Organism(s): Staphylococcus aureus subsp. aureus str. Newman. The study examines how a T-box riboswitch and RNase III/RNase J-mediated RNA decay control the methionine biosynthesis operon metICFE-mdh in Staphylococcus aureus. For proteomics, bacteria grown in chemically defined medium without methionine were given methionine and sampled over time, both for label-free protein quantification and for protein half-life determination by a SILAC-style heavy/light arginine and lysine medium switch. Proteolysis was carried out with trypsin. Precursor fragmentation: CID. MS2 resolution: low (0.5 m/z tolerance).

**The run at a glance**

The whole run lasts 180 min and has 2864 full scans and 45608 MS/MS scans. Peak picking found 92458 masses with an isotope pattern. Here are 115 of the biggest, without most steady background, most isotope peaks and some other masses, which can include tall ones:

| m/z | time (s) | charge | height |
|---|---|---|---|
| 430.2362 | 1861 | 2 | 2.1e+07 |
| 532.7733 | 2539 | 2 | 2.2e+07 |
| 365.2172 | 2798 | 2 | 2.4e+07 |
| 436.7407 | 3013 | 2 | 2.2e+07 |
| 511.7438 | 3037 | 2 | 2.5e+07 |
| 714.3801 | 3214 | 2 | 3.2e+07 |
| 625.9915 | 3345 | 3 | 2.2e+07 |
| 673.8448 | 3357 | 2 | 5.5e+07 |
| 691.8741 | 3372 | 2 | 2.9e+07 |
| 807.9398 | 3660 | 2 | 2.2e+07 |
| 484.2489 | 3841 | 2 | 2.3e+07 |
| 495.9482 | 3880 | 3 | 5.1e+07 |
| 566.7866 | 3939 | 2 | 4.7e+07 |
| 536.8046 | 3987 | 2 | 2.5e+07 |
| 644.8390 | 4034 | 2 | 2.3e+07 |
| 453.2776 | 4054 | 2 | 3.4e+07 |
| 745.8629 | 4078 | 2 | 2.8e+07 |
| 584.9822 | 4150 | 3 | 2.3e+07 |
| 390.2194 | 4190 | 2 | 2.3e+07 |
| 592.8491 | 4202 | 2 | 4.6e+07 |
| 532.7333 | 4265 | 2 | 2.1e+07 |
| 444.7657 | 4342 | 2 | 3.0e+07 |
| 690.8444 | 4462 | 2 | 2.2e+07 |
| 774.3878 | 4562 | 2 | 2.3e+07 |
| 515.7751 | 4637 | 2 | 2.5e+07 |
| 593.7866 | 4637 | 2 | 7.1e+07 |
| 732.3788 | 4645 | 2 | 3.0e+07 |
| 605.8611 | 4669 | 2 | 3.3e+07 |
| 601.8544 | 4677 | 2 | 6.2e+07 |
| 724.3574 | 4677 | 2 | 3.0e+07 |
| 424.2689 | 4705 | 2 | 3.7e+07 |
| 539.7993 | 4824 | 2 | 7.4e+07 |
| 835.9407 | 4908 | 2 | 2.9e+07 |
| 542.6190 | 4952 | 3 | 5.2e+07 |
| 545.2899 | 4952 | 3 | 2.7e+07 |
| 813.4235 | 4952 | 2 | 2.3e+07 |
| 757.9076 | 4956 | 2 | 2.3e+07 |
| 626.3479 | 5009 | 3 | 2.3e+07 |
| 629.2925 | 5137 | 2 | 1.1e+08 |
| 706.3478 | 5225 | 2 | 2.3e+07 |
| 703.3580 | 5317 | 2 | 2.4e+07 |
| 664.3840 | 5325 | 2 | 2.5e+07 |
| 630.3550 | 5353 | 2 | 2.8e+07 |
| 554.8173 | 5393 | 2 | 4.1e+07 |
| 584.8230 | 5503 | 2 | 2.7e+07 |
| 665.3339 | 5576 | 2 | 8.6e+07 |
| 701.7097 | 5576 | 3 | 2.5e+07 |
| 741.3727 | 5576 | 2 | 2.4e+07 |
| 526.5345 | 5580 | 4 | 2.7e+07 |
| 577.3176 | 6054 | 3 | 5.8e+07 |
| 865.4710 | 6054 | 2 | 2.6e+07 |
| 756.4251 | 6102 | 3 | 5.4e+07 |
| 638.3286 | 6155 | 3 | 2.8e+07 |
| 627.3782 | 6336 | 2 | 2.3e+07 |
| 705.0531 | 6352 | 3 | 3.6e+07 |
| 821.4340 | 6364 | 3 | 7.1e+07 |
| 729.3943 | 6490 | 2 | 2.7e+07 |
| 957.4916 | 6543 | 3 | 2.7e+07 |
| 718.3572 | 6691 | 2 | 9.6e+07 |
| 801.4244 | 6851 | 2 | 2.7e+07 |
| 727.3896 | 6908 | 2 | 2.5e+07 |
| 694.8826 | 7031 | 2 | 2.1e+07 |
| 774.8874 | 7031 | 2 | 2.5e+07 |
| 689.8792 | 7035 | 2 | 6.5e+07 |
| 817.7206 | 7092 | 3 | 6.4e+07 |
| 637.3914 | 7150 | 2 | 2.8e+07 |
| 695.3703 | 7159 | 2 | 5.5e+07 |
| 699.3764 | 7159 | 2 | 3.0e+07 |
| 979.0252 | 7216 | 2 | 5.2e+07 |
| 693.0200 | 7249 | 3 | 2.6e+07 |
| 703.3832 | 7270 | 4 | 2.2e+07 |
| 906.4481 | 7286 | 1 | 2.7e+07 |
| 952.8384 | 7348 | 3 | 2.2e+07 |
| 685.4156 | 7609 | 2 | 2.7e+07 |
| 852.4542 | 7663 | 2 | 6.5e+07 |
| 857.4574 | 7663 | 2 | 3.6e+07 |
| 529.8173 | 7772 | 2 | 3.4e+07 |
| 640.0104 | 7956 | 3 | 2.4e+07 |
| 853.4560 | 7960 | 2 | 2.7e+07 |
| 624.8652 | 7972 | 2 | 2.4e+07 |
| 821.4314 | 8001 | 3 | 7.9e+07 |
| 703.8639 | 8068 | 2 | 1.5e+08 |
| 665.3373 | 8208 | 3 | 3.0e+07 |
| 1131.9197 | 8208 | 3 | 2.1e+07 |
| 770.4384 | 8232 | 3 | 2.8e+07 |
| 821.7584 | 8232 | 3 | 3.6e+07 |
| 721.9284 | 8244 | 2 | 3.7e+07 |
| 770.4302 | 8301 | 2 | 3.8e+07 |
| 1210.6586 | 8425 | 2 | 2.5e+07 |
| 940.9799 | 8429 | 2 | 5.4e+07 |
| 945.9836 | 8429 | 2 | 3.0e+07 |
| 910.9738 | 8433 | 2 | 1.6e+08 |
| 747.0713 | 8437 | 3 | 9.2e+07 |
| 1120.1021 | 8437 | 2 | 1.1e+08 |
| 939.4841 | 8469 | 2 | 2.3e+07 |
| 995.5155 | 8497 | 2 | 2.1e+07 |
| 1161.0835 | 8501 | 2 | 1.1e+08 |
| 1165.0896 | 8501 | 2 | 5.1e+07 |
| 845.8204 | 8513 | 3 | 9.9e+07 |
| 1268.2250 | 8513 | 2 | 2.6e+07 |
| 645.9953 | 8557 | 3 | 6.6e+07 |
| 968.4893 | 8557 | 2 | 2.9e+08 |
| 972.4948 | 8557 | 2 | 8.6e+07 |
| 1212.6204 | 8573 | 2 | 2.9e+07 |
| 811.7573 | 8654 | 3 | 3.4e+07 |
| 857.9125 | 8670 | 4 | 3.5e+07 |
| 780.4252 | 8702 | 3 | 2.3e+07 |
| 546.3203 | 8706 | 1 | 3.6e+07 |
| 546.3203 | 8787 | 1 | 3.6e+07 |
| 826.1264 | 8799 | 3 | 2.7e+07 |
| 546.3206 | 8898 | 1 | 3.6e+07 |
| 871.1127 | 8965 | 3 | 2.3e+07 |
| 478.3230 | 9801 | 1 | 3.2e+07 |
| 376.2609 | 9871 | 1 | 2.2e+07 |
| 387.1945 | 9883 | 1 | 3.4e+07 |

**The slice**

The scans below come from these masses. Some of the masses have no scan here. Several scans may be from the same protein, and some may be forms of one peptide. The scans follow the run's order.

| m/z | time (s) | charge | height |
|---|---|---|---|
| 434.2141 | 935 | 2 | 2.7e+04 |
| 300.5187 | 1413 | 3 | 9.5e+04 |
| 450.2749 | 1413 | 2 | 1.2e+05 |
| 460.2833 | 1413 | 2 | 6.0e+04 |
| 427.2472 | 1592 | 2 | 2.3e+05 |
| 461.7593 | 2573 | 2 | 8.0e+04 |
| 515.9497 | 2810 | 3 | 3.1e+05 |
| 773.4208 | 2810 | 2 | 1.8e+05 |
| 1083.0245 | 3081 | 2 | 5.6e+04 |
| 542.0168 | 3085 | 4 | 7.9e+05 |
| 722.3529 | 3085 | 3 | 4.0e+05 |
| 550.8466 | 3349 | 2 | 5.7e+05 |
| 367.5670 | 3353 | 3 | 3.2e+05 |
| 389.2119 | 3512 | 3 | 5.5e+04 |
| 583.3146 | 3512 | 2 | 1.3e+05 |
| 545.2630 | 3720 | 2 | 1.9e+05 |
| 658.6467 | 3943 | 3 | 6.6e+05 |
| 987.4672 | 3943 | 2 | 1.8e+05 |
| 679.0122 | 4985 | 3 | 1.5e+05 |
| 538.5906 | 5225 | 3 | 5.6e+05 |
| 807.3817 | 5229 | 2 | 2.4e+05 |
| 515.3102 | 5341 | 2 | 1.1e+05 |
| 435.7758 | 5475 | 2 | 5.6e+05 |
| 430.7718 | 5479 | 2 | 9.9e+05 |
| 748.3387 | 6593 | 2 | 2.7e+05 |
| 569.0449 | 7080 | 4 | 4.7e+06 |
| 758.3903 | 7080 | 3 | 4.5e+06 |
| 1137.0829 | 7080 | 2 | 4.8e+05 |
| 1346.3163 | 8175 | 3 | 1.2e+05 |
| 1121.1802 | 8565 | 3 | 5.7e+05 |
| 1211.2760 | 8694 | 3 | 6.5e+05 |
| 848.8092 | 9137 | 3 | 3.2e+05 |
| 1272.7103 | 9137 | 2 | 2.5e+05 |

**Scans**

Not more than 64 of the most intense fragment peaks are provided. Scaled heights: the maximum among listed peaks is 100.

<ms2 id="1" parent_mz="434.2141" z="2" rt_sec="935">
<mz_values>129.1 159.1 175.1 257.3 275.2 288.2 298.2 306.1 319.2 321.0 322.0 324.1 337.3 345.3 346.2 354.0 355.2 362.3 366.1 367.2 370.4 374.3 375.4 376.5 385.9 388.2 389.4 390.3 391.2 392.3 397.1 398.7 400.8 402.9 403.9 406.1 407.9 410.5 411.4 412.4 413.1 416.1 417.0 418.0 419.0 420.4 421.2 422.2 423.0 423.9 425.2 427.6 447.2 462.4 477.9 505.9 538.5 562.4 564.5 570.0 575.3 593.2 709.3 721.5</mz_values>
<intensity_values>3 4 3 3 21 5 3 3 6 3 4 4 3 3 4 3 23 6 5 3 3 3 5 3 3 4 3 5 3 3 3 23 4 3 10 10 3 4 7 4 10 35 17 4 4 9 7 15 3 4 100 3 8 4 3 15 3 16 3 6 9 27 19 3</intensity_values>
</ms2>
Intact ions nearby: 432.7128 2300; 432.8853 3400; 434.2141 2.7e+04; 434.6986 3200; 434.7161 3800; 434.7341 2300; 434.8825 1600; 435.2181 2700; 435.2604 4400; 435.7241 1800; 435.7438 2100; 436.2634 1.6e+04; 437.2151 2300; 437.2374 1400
Identified fragments: 129.1 [y1-H2O]; 159.1 [b2]; 275.2 [y2]; 288.2 [b3-H2O]; 306.1 [b3]; 355.2 [y6++]; 390.3 [y3]; 398.7 [y7++]; 421.2 [b4]; 425.2 [p-H2O++]; 447.2 [y4]; 562.4 [y5]; 593.2 [b6]; 709.3 [y6]
Peptide call: ASFDGDKK - secure
Protein: 6-phosphogluconate dehydrogenase, decarboxylating (gnd, P63334)

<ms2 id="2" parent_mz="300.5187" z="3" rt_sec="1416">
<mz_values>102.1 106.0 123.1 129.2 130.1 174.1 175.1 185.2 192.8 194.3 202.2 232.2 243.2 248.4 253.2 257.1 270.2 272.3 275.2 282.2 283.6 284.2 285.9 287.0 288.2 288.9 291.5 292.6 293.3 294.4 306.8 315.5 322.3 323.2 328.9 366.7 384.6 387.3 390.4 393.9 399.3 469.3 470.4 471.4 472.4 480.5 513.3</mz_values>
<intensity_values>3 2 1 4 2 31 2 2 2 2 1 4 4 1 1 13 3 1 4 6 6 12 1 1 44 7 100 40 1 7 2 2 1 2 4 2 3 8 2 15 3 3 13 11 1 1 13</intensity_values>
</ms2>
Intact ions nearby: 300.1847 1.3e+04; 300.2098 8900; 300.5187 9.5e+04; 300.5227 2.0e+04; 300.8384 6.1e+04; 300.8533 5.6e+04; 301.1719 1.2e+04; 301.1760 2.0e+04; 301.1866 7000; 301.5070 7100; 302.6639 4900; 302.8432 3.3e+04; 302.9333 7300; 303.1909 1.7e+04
Identified fragments: 257.1 [b4++ or y6-H2O+++]; 288.2 [y2]; 387.3 [y3]; 393.9 [y6++]; 513.3 [b4]
Peptide call: IRNEVIR - secure
Protein: Asparagine--tRNA ligase (asnS, A6QH05)

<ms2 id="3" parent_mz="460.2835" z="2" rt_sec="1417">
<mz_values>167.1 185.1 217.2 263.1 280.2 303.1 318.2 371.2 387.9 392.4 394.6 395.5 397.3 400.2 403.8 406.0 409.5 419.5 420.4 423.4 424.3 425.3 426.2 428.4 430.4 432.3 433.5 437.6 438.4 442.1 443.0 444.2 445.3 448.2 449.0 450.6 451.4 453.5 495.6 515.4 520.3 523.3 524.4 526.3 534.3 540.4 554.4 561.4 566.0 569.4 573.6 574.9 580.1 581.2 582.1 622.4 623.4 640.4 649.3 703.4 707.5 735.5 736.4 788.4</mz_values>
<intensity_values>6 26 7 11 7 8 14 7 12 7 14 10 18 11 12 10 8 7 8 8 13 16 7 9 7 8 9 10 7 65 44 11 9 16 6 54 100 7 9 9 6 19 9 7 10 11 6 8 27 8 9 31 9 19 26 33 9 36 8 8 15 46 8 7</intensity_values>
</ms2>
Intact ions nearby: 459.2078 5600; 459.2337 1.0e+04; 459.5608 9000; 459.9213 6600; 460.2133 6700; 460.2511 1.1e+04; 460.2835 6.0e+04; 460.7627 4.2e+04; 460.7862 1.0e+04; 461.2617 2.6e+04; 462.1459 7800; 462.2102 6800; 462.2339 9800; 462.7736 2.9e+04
Identified fragments: 167.1 [y1-H2O]; 185.1 [y1]; 263.1 [b2-NH3]; 397.3 [y3]; 403.8 [y6++]; 451.4 [p-H2O++]; 523.3 [b4]; 524.4 [b4 13C]; 526.3 [y4]; 622.4 [b5]; 640.4 [y5]; 707.5 [a6]; 735.5 [b6]; 736.4 [b6 13C]; 788.4 [y6-H2O]
Peptide call: IR(+10)NEVIR(+10) - secure
Protein: Asparagine--tRNA ligase (asnS, A6QH05)

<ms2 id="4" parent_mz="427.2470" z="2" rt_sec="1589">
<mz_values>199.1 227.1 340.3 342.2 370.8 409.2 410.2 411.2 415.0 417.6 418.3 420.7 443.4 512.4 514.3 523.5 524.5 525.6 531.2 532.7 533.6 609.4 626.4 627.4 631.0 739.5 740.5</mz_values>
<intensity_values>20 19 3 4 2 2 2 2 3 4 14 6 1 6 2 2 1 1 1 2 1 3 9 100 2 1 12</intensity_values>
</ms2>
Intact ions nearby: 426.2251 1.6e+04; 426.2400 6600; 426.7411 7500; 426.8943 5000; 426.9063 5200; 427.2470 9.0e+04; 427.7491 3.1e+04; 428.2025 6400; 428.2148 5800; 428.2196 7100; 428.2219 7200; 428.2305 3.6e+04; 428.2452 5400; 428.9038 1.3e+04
Identified fragments: 199.1 [a2]; 227.1 [b2]; 340.3 [y3]; 342.2 [b3]; 411.2 [y4]; 418.3 [p-H2O++]; 512.4 [y5]; 514.3 [b5]; 609.4 [y6-H2O]; 627.4 [y6]; 740.5 [y7]
Peptide call: ILDTAGQK(+8) - secure
Protein: 6-phosphogluconate dehydrogenase, decarboxylating (gnd, P63334)

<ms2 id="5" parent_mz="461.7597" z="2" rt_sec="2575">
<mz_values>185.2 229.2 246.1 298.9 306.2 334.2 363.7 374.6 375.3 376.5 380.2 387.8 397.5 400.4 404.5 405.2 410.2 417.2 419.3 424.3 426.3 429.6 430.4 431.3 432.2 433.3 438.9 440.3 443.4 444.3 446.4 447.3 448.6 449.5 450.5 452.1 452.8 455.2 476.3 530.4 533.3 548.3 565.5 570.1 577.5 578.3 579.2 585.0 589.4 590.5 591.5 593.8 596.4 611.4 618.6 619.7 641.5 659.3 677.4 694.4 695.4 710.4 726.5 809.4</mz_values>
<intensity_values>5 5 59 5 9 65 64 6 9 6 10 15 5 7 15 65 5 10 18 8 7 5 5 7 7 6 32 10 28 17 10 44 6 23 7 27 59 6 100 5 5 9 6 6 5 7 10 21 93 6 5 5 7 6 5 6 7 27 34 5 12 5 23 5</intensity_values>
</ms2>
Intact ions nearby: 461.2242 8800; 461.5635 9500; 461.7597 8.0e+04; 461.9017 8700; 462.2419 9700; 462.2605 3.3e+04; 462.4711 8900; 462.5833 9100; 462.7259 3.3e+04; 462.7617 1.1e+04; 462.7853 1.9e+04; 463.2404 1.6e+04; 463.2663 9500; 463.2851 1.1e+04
Identified fragments: no ion series assigned
Peptide call: unassigned

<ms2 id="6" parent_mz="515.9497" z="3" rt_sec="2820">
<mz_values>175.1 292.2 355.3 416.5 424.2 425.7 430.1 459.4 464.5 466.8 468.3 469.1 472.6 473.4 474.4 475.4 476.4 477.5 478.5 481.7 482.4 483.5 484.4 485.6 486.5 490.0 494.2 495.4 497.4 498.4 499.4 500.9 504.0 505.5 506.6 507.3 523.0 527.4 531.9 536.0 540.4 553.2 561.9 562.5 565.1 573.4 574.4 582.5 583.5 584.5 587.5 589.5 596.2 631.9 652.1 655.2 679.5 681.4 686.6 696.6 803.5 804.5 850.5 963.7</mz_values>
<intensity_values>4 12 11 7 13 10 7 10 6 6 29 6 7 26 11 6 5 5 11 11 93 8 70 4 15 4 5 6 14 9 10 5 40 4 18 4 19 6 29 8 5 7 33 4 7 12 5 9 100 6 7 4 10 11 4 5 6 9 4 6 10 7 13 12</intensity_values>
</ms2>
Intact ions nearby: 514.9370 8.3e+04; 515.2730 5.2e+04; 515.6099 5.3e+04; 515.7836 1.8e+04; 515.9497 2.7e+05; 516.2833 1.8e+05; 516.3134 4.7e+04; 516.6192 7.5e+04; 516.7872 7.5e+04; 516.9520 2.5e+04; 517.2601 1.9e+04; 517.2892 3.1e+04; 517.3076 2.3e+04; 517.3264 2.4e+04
Identified fragments: 292.2 [y5++]; 355.3 [y3]; 424.2 [b4]; 473.4 [b10-H2O++]; 482.4 [b10++]; 484.4 [y4]; 485.6 [y4 13C]; 523.0 [b11-H2O++]; 531.9 [b11++]; 561.9 [y11++]; 583.5 [y5]; 584.5 [y5 13C]; 596.2 [b12++]; 631.9 [b13++]; 655.2 [y13++]; 681.4 [b14++]; 696.6 [y6]; 850.5 [b9]; 963.7 [b10]
Peptide call: TK(+8)GEPGTGNIVEAVR(+10) - secure
Protein: Pyridoxal 5'-phosphate synthase subunit PdxS (pdxS, A6QEH1)

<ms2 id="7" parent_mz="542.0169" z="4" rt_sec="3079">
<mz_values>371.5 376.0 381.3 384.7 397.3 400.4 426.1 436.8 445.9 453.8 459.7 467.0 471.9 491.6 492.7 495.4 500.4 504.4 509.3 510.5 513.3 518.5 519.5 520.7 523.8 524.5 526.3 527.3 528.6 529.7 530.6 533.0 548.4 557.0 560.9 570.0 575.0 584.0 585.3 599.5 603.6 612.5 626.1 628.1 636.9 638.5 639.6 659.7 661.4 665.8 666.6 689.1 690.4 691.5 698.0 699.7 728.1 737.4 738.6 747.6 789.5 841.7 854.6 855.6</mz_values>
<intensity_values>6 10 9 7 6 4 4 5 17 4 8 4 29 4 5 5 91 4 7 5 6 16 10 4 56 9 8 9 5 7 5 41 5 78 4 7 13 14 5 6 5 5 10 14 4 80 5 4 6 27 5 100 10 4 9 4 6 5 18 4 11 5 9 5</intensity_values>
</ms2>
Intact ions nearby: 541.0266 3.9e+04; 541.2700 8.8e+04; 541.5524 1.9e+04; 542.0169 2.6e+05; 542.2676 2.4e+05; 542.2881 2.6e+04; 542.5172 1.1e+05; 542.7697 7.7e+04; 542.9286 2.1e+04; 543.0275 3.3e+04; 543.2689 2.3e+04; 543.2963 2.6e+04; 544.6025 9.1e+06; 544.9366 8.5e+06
Identified fragments: 445.9 [b9++]; 459.7 [y13+++]; 471.9 [y9++]; 500.4 [y10++]; 527.3 [b10++]; 557.0 [y11++]; 575.0 [b11-H2O++ or y16+++]; 584.0 [b11++]; 638.5 [y12++]; 689.1 [y13++]; 690.4 [b7]; 691.5 [b7 13C]; 738.6 [y14++]; 789.5 [b8]
Peptide call: AKDGASC(cam)VTYIGPNGAGHYVK - probable
Protein: 6-phosphogluconate dehydrogenase, decarboxylating (gnd, P63334)

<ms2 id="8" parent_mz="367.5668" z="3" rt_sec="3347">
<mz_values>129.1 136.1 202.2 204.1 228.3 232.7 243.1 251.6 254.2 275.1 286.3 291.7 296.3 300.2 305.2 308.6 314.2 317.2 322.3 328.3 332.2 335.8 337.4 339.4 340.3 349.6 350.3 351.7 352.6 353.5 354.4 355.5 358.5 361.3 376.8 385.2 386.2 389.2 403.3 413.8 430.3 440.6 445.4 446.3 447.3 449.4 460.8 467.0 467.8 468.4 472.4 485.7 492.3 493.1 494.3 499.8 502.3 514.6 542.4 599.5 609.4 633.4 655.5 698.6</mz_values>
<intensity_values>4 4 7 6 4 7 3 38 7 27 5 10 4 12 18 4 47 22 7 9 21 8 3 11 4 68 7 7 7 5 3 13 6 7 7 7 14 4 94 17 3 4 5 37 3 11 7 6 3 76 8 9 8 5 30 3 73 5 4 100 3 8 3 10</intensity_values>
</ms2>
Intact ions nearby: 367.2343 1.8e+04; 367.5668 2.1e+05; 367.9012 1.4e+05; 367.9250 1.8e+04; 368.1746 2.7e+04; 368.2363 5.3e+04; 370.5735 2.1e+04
Identified fragments: 204.1 [y2]; 251.6 [y5++]; 275.1 [y3]; 300.2 [b5++]; 317.2 [y6++]; 349.6 [b6++]; 355.5 [b3]; 386.2 [y4-NH3]; 403.3 [y4]; 413.8 [b7++]; 430.3 [y8++]; 449.4 [b8++]; 468.4 [b4]; 502.3 [y5]; 599.5 [b5]; 633.4 [y6]; 698.6 [b6]
Peptide call: KILLMVQAGK - secure
Protein: 6-phosphogluconate dehydrogenase, decarboxylating (gnd, P63334)

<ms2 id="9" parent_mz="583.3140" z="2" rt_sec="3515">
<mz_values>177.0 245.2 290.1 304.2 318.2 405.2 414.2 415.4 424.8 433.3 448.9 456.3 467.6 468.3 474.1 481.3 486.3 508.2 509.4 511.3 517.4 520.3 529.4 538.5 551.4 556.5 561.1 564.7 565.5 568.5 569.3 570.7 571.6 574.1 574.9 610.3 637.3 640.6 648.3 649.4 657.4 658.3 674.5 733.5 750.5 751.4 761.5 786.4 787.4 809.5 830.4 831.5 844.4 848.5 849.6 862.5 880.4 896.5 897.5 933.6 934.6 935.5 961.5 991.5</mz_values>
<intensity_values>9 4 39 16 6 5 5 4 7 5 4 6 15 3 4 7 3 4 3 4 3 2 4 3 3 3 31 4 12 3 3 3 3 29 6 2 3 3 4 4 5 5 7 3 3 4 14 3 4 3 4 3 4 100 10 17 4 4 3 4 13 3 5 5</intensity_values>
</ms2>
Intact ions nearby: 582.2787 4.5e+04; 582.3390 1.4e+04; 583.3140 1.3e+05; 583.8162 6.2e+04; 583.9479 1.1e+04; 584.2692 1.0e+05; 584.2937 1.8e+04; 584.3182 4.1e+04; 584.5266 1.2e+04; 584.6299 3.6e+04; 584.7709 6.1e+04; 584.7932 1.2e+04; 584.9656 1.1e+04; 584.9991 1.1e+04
Identified fragments: 177.0 [a1]; 290.1 [a2]; 304.2 [y2]; 318.2 [b2]; 405.2 [b3]; 433.3 [y3]; 481.3 [y8++]; 561.1 [y4]; 574.1 [p-H2O++]; 657.4 [y5-NH3]; 674.5 [y5]; 733.5 [b6]; 761.5 [y6]; 830.4 [y7-H2O]; 844.4 [b7-H2O]; 848.5 [y7]; 849.6 [y7 13C]; 862.5 [b7]; 961.5 [y8]; 991.5 [b8]
Peptide call: (cam)-FISSIKEER - probable
Protein: 6-phosphogluconate dehydrogenase, decarboxylating (gnd, P63334)

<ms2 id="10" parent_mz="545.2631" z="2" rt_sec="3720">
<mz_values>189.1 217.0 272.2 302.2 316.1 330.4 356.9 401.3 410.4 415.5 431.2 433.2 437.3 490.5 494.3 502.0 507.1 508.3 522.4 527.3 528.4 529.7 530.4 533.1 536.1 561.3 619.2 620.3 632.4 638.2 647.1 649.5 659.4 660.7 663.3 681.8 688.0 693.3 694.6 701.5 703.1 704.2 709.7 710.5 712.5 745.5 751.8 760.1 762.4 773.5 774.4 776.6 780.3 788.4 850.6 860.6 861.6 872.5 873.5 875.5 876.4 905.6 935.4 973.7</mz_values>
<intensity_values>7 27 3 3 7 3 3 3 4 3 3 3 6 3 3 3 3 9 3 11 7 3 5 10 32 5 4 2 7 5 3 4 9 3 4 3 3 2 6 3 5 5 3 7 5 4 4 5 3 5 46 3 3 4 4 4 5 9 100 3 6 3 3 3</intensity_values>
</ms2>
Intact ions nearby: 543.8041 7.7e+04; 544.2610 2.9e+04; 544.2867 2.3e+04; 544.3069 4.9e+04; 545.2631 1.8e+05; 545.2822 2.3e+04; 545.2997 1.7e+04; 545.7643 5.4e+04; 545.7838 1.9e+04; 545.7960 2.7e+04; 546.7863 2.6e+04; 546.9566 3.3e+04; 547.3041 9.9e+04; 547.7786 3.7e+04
Identified fragments: 189.1 [a2]; 217.0 [b2]; 302.2 [y2]; 316.1 [b3]; 401.3 [y3]; 431.2 [b4]; 530.4 [y4]; 536.1 [p-H2O++]; 659.4 [y5]; 774.4 [y6]; 788.4 [b7]; 873.5 [y7]; 935.4 [b8]
Peptide call: SEVDEEVFK(+8) - secure
Protein: Asparagine--tRNA ligase (asnS, A6QH05)

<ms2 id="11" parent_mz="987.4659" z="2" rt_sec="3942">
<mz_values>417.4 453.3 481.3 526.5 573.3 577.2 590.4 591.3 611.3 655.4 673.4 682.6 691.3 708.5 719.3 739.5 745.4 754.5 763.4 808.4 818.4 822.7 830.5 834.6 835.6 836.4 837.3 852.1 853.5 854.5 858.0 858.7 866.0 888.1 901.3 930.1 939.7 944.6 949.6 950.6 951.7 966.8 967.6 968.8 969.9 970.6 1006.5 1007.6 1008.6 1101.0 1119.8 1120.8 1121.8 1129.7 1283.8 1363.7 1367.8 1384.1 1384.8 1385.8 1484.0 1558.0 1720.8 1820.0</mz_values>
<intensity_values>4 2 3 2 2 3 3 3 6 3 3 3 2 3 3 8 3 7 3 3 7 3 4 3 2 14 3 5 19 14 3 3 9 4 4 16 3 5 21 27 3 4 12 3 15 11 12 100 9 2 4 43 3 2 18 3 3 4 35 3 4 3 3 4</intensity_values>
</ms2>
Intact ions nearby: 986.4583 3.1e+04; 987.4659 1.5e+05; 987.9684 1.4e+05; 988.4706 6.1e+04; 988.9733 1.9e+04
Identified fragments: 417.4 [y3]; 573.3 [b6-NH3]; 590.4 [b6]; 611.3 [y5]; 673.4 [b7-H2O]; 682.6 [y6]; 691.3 [b7]; 739.5 [y7]; 822.7 [y15++]; 836.4 [b8-H2O]; 837.3 [b8-H2O 13C]; 853.5 [y8]; 866.0 [y16++]; 930.1 [y18++]; 949.6 [b9-H2O]; 950.6 [y9]; 951.7 [y9 13C]; 967.6 [b9]; 1006.5 [b10-H2O]; 1007.6 [y10]; 1008.6 [y10 13C]; 1120.8 [y11]; 1121.8 [y11 13C]; 1283.8 [y12]; 1363.7 [b14]; 1367.8 [y13-NH3]; 1384.8 [y13]; 1385.8 [y13 13C]; 1484.0 [y14]; 1720.8 [b17]; 1820.0 [b18]
Peptide call: DGASC(cam)VTYIGPNGAGHYVK(+8) - secure
Protein: 6-phosphogluconate dehydrogenase, decarboxylating (gnd, P63334)

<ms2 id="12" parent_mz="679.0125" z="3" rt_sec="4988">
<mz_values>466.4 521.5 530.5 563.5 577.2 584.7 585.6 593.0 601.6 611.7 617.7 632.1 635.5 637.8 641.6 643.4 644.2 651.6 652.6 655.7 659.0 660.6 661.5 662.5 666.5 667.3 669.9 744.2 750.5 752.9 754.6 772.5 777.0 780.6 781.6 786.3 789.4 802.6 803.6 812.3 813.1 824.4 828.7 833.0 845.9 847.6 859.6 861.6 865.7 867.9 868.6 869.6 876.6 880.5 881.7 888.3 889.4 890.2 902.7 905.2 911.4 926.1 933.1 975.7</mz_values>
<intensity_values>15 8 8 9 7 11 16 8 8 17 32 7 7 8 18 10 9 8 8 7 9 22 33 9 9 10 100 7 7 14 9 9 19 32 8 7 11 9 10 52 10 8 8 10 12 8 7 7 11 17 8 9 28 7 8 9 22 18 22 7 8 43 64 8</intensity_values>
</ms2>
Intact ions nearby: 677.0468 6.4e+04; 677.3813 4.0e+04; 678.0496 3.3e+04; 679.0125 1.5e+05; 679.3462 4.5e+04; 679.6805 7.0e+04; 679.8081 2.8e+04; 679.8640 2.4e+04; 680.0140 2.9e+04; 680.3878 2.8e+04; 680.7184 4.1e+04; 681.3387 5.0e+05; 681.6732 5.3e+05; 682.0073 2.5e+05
Identified fragments: 617.7 [y15+++]; 643.4 [b11++]; 750.5 [y6]; 777.0 [y12++]; 780.6 [b13-H2O++]; 789.4 [b13++]; 812.3 [y13++]; 845.9 [b14++]; 876.6 [y14++]; 902.7 [b15++]; 926.1 [y15++]
Peptide call: AIVQATTH(cam)YQDYELIGR - favoured
Protein: Pyridoxal 5'-phosphate synthase subunit PdxS (pdxS, A6QEH1), if the peptide is right

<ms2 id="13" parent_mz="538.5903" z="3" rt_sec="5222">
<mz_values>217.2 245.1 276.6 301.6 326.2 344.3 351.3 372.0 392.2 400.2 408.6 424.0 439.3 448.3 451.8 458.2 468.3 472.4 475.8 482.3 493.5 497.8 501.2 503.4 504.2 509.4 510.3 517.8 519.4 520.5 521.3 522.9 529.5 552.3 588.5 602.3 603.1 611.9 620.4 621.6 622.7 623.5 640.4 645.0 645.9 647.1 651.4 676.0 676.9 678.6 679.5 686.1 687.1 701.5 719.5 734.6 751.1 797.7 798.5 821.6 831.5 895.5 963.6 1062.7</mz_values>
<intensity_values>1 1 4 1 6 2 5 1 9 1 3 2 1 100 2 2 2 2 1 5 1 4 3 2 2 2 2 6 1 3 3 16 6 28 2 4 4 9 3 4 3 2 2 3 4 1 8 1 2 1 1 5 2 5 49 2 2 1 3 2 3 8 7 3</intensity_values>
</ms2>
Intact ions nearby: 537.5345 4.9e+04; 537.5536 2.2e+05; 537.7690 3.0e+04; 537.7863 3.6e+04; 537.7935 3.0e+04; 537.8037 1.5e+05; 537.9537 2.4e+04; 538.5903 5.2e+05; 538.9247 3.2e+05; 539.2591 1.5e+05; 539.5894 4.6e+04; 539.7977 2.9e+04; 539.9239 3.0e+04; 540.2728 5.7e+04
Identified fragments: 326.2 [y5++]; 344.3 [a3]; 351.3 [b6-H2O++]; 392.2 [y3]; 448.3 [y7++]; 482.3 [b8++]; 497.8 [y8++]; 522.9 [b9-H2O++]; 552.3 [y4]; 602.3 [b5-H2O]; 611.9 [b10++]; 620.4 [b5]; 640.4 [b11++]; 651.4 [y5]; 686.1 [y11++]; 701.5 [b6-H2O]; 719.5 [b6]; 895.5 [y7]; 963.6 [b8]; 1062.7 [b9]
Peptide call: KDQFTVPFVC(cam)GC(cam)R - secure
Protein: Pyridoxal 5'-phosphate synthase subunit PdxS (pdxS, A6QEH1)

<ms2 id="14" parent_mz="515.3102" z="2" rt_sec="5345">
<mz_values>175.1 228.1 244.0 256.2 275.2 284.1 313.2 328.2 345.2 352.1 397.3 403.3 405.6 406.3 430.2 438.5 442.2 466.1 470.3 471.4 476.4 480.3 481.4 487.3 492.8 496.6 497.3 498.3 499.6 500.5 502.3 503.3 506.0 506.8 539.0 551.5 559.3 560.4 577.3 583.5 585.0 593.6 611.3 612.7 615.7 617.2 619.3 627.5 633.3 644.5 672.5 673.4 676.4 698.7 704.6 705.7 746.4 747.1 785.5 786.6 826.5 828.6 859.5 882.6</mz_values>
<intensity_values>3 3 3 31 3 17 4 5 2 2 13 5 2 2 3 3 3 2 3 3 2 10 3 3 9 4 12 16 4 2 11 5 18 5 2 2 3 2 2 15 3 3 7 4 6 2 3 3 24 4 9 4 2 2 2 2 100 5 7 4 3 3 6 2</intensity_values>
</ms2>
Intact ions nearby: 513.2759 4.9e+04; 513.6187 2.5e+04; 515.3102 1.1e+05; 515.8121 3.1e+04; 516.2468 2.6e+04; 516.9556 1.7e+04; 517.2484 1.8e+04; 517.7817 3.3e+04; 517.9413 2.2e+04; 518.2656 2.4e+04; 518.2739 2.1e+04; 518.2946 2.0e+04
Compared with scan 8, the neutral mass is about 71.07 Da lighter. Recurring here: that scan's y3, y5 and y6. Shifted by that mass: scan 8's b3 to 284.1 (b2 here), b4 to 397.3 (b3 here), b6 to 627.5 (b5 here).
Identified fragments: 256.2 [a2]; 275.2 [y3]; 284.1 [b2]; 397.3 [b3]; 502.3 [y5]; 627.5 [b5]; 633.3 [y6]; 746.4 [y7]; 826.5 [b7]; 859.5 [y8]
Peptide call: (cam)-ILLMVQAGK - probable
Protein: 6-phosphogluconate dehydrogenase, decarboxylating (gnd, P63334)

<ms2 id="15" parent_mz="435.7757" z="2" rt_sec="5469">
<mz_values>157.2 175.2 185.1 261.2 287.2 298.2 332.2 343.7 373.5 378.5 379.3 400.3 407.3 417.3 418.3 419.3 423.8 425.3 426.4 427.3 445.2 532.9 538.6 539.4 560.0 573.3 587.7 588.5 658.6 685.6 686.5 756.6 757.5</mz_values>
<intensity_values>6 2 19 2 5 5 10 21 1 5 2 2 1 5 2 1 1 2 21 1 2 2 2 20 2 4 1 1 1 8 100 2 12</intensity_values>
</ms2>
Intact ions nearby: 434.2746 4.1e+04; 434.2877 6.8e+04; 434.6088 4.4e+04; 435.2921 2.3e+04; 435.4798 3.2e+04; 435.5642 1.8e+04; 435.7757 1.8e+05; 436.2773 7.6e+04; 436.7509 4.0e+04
Identified fragments: 157.2 [a2]; 185.1 [y1 or b2]; 298.2 [y2]; 332.2 [b3]; 343.7 [y5++]; 417.3 [a4]; 426.4 [y3]; 539.4 [y4]; 573.3 [b5]; 686.5 [y5 or b6]; 757.5 [y6]
Peptide call: IAFLQLR(+10) - secure
Protein: Asparagine--tRNA ligase (asnS, A6QH05)

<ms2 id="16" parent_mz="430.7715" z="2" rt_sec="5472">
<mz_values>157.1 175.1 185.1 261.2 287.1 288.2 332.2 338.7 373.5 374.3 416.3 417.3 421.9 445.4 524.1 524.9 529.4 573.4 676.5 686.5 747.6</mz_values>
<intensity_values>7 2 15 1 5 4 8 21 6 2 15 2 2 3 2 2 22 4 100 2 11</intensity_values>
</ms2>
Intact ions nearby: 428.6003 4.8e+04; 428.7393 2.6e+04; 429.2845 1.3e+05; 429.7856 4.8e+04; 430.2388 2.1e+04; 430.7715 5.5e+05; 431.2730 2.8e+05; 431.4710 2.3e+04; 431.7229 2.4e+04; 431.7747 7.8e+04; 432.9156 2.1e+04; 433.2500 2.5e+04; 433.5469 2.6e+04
Compared with scan 15, the neutral mass is about 10.01 Da lighter. Recurring here: that scan's b3 and b5. Moved by the same mass, divided by the ion's charge: scan 15's y2 to 288.2, y3 to 416.3, y4 to 529.4, y5++ to 338.7, y6 to 747.6.
Identified fragments: 175.1 [y1]; 185.1 [b2]; 288.2 [y2]; 332.2 [b3]; 338.7 [y5++]; 416.3 [y3]; 421.9 [p-H2O++]; 445.4 [b4]; 529.4 [y4]; 573.4 [b5]; 676.5 [y5]; 686.5 [b6]; 747.6 [y6]
Peptide call: IAFLQLR - secure
Protein: Asparagine--tRNA ligase (asnS, A6QH05)

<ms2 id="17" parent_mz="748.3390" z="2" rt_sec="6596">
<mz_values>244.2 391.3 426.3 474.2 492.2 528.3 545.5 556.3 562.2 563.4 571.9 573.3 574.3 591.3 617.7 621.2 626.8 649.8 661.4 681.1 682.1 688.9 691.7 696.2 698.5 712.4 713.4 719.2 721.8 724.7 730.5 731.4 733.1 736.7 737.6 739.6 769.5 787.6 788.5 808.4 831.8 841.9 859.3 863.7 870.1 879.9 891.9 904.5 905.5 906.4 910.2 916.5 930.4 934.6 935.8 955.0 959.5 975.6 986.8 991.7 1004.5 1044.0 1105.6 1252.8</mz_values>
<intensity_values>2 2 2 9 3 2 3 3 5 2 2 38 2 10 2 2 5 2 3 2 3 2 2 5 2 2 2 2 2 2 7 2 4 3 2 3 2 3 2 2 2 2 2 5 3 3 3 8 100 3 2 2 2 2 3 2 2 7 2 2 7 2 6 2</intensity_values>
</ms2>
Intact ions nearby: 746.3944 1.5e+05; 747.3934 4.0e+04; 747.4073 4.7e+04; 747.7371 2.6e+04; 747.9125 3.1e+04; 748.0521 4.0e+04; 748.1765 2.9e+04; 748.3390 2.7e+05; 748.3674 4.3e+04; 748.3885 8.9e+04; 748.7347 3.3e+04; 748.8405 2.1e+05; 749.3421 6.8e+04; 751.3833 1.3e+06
Identified fragments: 244.2 [b2]; 391.3 [b3]; 474.2 [b4-H2O]; 492.2 [b4]; 562.2 [y4]; 573.3 [b5-H2O]; 591.3 [b5]; 661.4 [y5]; 739.6 [p-H2O++]; 905.5 [y7]; 906.4 [y7 13C]; 934.6 [b8]; 1004.5 [y8]; 1105.6 [y9]
Peptide call: DQFTVPFVC(cam)GC(cam)R(+10) - secure
Protein: Pyridoxal 5'-phosphate synthase subunit PdxS (pdxS, A6QEH1)

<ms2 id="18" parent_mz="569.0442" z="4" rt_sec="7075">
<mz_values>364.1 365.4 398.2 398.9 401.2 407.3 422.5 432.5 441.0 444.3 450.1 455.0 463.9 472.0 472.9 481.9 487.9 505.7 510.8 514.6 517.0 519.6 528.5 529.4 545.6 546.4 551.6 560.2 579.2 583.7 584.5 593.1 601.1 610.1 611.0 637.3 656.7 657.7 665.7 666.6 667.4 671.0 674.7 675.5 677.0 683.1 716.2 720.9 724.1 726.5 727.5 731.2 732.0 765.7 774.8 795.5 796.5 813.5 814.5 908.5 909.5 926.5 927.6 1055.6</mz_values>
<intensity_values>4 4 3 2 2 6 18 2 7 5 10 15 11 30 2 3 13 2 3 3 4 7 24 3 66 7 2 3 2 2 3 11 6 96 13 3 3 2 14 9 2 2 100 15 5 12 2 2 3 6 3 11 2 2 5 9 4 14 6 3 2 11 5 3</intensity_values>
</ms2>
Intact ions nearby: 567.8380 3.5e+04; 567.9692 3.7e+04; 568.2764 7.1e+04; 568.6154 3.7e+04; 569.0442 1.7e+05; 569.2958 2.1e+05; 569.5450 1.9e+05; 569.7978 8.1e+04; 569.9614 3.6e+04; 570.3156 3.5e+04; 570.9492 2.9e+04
Identified fragments: 422.5 [y7++]; 450.1 [y11+++]; 463.9 [b8++]; 472.0 [y8++]; 487.9 [y12+++]; 528.5 [b9++]; 545.6 [y9++]; 593.1 [b10++]; 610.1 [y10++]; 674.7 [y11++]; 683.1 [y17+++]; 726.5 [b6]; 727.5 [b6 13C]; 731.2 [y12++]; 774.8 [y13++]; 795.5 [b7-H2O]; 813.5 [b7]; 814.5 [b7 13C]; 908.5 [b8-H2O]; 909.5 [b8-H2O 13C]; 926.5 [b8]; 927.6 [b8 13C]; 1055.6 [b9]
Peptide call: NIHPTYSLEEFVNSLEKPR - secure
Protein: 6-phosphogluconate dehydrogenase, decarboxylating (gnd, P63334)

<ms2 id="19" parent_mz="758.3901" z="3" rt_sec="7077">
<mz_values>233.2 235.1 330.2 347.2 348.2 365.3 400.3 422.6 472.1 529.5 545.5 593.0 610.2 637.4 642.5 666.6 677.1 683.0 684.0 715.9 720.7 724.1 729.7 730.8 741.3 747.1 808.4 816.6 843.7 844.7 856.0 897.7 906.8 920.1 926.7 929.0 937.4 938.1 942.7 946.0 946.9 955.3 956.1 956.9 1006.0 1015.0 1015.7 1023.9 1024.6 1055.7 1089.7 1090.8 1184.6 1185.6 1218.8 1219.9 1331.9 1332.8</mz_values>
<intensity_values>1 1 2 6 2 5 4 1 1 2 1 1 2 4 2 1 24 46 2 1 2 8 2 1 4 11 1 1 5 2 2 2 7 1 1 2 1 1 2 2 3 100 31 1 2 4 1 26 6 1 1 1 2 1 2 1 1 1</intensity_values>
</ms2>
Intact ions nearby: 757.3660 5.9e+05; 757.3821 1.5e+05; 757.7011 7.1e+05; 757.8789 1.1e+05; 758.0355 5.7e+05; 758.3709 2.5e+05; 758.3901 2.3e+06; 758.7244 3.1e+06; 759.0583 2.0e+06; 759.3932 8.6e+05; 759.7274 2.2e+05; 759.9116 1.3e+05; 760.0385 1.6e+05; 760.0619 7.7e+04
Identified fragments: 347.2 [b3-H2O]; 365.3 [b3]; 400.3 [y3]; 529.5 [y4]; 637.4 [y16+++]; 677.1 [y17-H2O+++]; 683.0 [y17+++]; 729.7 [y6]; 843.7 [y7]; 844.7 [y7 13C]; 856.0 [y14++]; 897.7 [y15-H2O++]; 906.8 [y15++]; 942.7 [y8]; 955.3 [y16++]; 1023.9 [y17++]
Peptide call: NIHPTYSLEEFVNSLEKPR - secure
Protein: 6-phosphogluconate dehydrogenase, decarboxylating (gnd, P63334)

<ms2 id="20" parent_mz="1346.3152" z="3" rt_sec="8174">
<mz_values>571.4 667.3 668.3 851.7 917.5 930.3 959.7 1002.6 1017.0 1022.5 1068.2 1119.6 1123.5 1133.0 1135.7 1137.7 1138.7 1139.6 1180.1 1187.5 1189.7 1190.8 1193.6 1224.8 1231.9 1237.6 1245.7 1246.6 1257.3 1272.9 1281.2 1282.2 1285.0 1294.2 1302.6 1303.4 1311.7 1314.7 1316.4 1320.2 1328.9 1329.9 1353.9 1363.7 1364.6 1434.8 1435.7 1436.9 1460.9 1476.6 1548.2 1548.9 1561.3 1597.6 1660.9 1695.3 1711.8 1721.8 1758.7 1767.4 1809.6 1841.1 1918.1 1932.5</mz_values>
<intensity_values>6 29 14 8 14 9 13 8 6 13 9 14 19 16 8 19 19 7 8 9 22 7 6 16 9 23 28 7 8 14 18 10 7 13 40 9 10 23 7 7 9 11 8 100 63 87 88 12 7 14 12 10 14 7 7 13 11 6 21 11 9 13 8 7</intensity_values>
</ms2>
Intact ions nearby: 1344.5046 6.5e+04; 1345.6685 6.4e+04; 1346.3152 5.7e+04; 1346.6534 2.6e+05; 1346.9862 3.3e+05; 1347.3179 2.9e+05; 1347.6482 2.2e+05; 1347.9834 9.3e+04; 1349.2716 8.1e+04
Identified fragments: 917.5 [y9]; 959.7 [b16++]; 1119.6 [b9]; 1137.7 [y11]; 1180.1 [b20-H2O++]; 1245.7 [b21++]; 1302.6 [b22++]; 1328.9 [b23-H2O++ or b11-NH3]; 1363.7 [y13]; 1364.6 [y13 13C]; 1434.8 [y14]; 1435.7 [y14 13C]; 1660.9 [y16]; 1695.3 [y31++]; 1841.1 [y33-H2O++]; 1918.1 [b16]
Peptide call: IKPFYMQPNPENEETVLC(cam)ADLIAPEGYGEIIGGSER - probable
Protein: Asparagine--tRNA ligase (asnS, A6QH05)

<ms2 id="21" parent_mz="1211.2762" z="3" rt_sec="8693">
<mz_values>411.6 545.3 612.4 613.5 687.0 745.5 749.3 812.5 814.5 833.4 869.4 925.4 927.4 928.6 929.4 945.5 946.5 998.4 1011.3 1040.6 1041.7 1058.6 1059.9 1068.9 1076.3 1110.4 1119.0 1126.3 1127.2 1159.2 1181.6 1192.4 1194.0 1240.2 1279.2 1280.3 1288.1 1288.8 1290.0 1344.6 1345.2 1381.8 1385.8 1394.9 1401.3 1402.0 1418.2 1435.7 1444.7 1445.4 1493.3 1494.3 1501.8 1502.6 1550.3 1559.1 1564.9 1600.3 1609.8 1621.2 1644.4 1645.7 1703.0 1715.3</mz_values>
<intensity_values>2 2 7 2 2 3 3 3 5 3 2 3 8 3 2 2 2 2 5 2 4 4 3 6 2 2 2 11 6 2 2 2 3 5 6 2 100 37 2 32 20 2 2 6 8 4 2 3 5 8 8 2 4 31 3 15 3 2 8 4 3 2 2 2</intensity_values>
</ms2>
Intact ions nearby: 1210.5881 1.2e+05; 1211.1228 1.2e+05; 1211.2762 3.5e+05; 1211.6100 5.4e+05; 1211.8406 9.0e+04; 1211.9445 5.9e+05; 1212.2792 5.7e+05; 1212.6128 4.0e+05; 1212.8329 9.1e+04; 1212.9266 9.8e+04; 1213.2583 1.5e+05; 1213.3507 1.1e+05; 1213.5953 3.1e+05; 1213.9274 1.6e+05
Identified fragments: 545.3 [y4]; 612.4 [b6-H2O]; 613.5 [b6-H2O 13C]; 745.5 [b7]; 927.4 [b9-H2O]; 928.6 [b9-H2O 13C]; 945.5 [b9]; 1011.3 [y18++]; 1040.6 [b10-H2O]; 1058.6 [b10]; 1126.3 [y20++]; 1288.1 [y23++]; 1344.6 [y24++]; 1381.8 [b13]; 1501.8 [y27++]; 1644.4 [y30++]
Peptide call: (cam)-ATDATIDSLLPLLDDGDILIDGGNTNYQDTIRR - outside chance
Protein: 6-phosphogluconate dehydrogenase, decarboxylating (gnd, P63334), if the peptide is right

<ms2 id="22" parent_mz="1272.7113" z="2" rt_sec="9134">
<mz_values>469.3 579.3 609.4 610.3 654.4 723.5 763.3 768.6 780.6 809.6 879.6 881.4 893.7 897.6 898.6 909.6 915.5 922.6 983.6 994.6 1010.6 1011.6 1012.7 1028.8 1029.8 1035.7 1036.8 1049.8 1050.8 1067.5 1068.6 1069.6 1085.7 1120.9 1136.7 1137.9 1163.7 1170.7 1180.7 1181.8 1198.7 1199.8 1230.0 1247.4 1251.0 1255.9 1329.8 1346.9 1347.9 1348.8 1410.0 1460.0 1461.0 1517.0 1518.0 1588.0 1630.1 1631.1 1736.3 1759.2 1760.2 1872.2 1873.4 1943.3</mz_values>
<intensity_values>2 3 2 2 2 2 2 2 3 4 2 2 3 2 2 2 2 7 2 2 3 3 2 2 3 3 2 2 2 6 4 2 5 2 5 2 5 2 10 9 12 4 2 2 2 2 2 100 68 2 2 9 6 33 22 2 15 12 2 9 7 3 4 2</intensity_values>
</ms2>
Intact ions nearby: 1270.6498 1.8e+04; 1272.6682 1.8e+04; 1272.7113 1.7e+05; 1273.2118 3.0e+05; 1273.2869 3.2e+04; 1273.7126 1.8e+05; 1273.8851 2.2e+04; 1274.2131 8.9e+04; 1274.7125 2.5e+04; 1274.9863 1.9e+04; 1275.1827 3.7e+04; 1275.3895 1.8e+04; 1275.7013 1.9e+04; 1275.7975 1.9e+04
Identified fragments: 579.3 [y5]; 809.6 [y7]; 897.6 [b8-H2O]; 915.5 [b8]; 922.6 [y8]; 1010.6 [b9-H2O]; 1011.6 [b9-NH3]; 1012.7 [b9-NH3 13C]; 1028.8 [b9]; 1035.7 [y9]; 1036.8 [y9 13C]; 1136.7 [y10]; 1137.9 [y10 13C]; 1180.7 [b11-H2O]; 1181.8 [b11-H2O 13C]; 1198.7 [b11]; 1199.8 [b11 13C]; 1346.9 [y12]; 1347.9 [y12 13C]; 1460.0 [y13]; 1461.0 [y13 13C]; 1517.0 [y14]; 1518.0 [y14 13C]; 1630.1 [y15]; 1631.1 [y15 13C]; 1759.2 [y16]; 1760.2 [y16 13C]; 1872.2 [y17]
Peptide call: WTSINALELGIPLTIITESVFAR - secure
Protein: 6-phosphogluconate dehydrogenase, decarboxylating (gnd, P63334)

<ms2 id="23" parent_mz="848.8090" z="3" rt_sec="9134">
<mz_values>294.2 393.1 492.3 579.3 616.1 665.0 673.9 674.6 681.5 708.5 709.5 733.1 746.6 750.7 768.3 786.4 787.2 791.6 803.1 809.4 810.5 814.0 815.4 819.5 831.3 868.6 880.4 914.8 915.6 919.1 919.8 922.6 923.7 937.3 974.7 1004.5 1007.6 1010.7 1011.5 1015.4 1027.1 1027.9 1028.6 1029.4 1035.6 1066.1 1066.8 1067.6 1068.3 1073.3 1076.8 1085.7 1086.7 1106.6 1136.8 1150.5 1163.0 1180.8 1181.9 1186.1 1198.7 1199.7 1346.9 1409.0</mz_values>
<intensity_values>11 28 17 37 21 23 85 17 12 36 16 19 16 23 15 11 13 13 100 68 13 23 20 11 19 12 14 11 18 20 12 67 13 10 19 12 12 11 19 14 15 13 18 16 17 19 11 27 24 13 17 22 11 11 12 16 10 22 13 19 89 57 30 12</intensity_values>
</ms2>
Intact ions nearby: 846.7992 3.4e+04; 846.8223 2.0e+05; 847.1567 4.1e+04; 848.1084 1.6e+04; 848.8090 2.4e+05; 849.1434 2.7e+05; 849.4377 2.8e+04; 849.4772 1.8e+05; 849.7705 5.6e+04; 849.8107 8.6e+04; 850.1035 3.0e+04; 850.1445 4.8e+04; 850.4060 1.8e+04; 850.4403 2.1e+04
The same neutral mass as scan 22, at another charge and at about the same time. Shared peaks include scan 22's b9, b11, y5, y7, y8, y9, y10 and y12.
Identified fragments: 393.1 [y3]; 492.3 [y4]; 579.3 [y5]; 673.9 [y12++]; 708.5 [y6]; 709.5 [y6 13C]; 746.6 [b14-H2O++]; 786.4 [b7]; 803.1 [b15-H2O++]; 809.4 [y7]; 810.5 [y7 13C]; 815.4 [y15++]; 868.6 [b16++]; 880.4 [y16++]; 915.6 [b8]; 919.1 [b17++]; 922.6 [y8]; 923.7 [y8 13C]; 974.7 [b18-H2O++]; 1011.5 [b9-NH3]; 1027.1 [b19++]; 1028.6 [b9]; 1035.6 [y9]; 1067.6 [b10-H2O or b20-H2O++]; 1076.8 [b20++ or y20-H2O++]; 1085.7 [y20++ or b10]; 1136.8 [y10]; 1150.5 [b21++]; 1186.1 [b22++]; 1198.7 [b11]; 1199.7 [b11 13C]; 1346.9 [y12]; 1409.0 [b13]
Peptide call: WTSINALELGIPLTIITESVFAR - secure
Protein: 6-phosphogluconate dehydrogenase, decarboxylating (gnd, P63334)

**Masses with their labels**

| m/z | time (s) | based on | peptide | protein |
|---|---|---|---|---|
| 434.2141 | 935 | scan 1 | ASFDGDKK | gnd |
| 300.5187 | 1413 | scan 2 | IRNEVIR | asnS |
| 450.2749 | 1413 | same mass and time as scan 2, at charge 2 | IRNEVIR | asnS |
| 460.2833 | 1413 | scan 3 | IR(+10)NEVIR(+10) | asnS |
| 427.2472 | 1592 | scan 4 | ILDTAGQK(+8) | gnd |
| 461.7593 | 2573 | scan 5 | unlabelled | - |
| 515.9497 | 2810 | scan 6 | TK(+8)GEPGTGNIVEAVR(+10) | pdxS |
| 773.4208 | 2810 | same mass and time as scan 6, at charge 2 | TK(+8)GEPGTGNIVEAVR(+10) | pdxS |
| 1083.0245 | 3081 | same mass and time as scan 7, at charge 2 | AKDGASC(cam)VTYIGPNGAGHYVK | gnd |
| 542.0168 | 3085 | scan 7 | AKDGASC(cam)VTYIGPNGAGHYVK | gnd |
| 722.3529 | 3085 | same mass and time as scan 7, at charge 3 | AKDGASC(cam)VTYIGPNGAGHYVK | gnd |
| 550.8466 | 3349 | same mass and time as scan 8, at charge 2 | KILLMVQAGK | gnd |
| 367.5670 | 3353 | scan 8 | KILLMVQAGK | gnd |
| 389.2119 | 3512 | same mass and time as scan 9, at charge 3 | (cam)-FISSIKEER | gnd |
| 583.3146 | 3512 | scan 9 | (cam)-FISSIKEER | gnd |
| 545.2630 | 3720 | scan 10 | SEVDEEVFK(+8) | asnS |
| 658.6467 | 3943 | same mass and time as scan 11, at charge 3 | DGASC(cam)VTYIGPNGAGHYVK(+8) | gnd |
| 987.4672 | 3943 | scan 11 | DGASC(cam)VTYIGPNGAGHYVK(+8) | gnd |
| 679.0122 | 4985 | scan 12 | AIVQATTH(cam)YQDYELIGR (uncertain) | pdxS, if the peptide is right |
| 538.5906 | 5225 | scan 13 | KDQFTVPFVC(cam)GC(cam)R | pdxS |
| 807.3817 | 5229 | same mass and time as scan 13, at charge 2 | KDQFTVPFVC(cam)GC(cam)R | pdxS |
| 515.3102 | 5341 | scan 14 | (cam)-ILLMVQAGK | gnd |
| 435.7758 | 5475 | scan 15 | IAFLQLR(+10) | asnS |
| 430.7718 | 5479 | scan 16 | IAFLQLR | asnS |
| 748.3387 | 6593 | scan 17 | DQFTVPFVC(cam)GC(cam)R(+10) | pdxS |
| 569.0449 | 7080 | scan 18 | NIHPTYSLEEFVNSLEKPR | gnd |
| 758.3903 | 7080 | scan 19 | NIHPTYSLEEFVNSLEKPR | gnd |
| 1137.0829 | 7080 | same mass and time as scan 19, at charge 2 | NIHPTYSLEEFVNSLEKPR | gnd |
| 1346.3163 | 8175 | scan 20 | IKPFYMQPNPENEETVLC(cam)ADLIAPEGYGEIIGGSER | asnS |
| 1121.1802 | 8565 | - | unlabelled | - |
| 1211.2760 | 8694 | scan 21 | (cam)-ATDATIDSLLPLLDDGDILIDGGNTNYQDTIRR (only a guess) | gnd, if the peptide is right |
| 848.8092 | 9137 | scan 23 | WTSINALELGIPLTIITESVFAR | gnd |
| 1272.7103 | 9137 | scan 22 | WTSINALELGIPLTIITESVFAR | gnd |

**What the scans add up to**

- Scans 1, 4, 7, 8, 9, 11, 14, 18, 19, 22 and 23: 9 peptides of 6-phosphogluconate dehydrogenase, decarboxylating (gnd, P63334). These scans cover residues 49-77, 162-182, 252-259, 264-295 and 307-314 of its 468 residues. Scan 21 may belong here too.
- Scans 2, 3, 10, 15, 16 and 20: 4 peptides of Asparagine--tRNA ligase (asnS, A6QH05). These scans cover residues 31-37, 50-58, 132-138 and 325-360 of its 430 residues.
- Scans 6, 13 and 17: 3 peptides of Pyridoxal 5'-phosphate synthase subunit PdxS (pdxS, A6QEH1). These scans cover residues 119-131 and 149-163 of its 295 residues. Scan 12 may belong here too.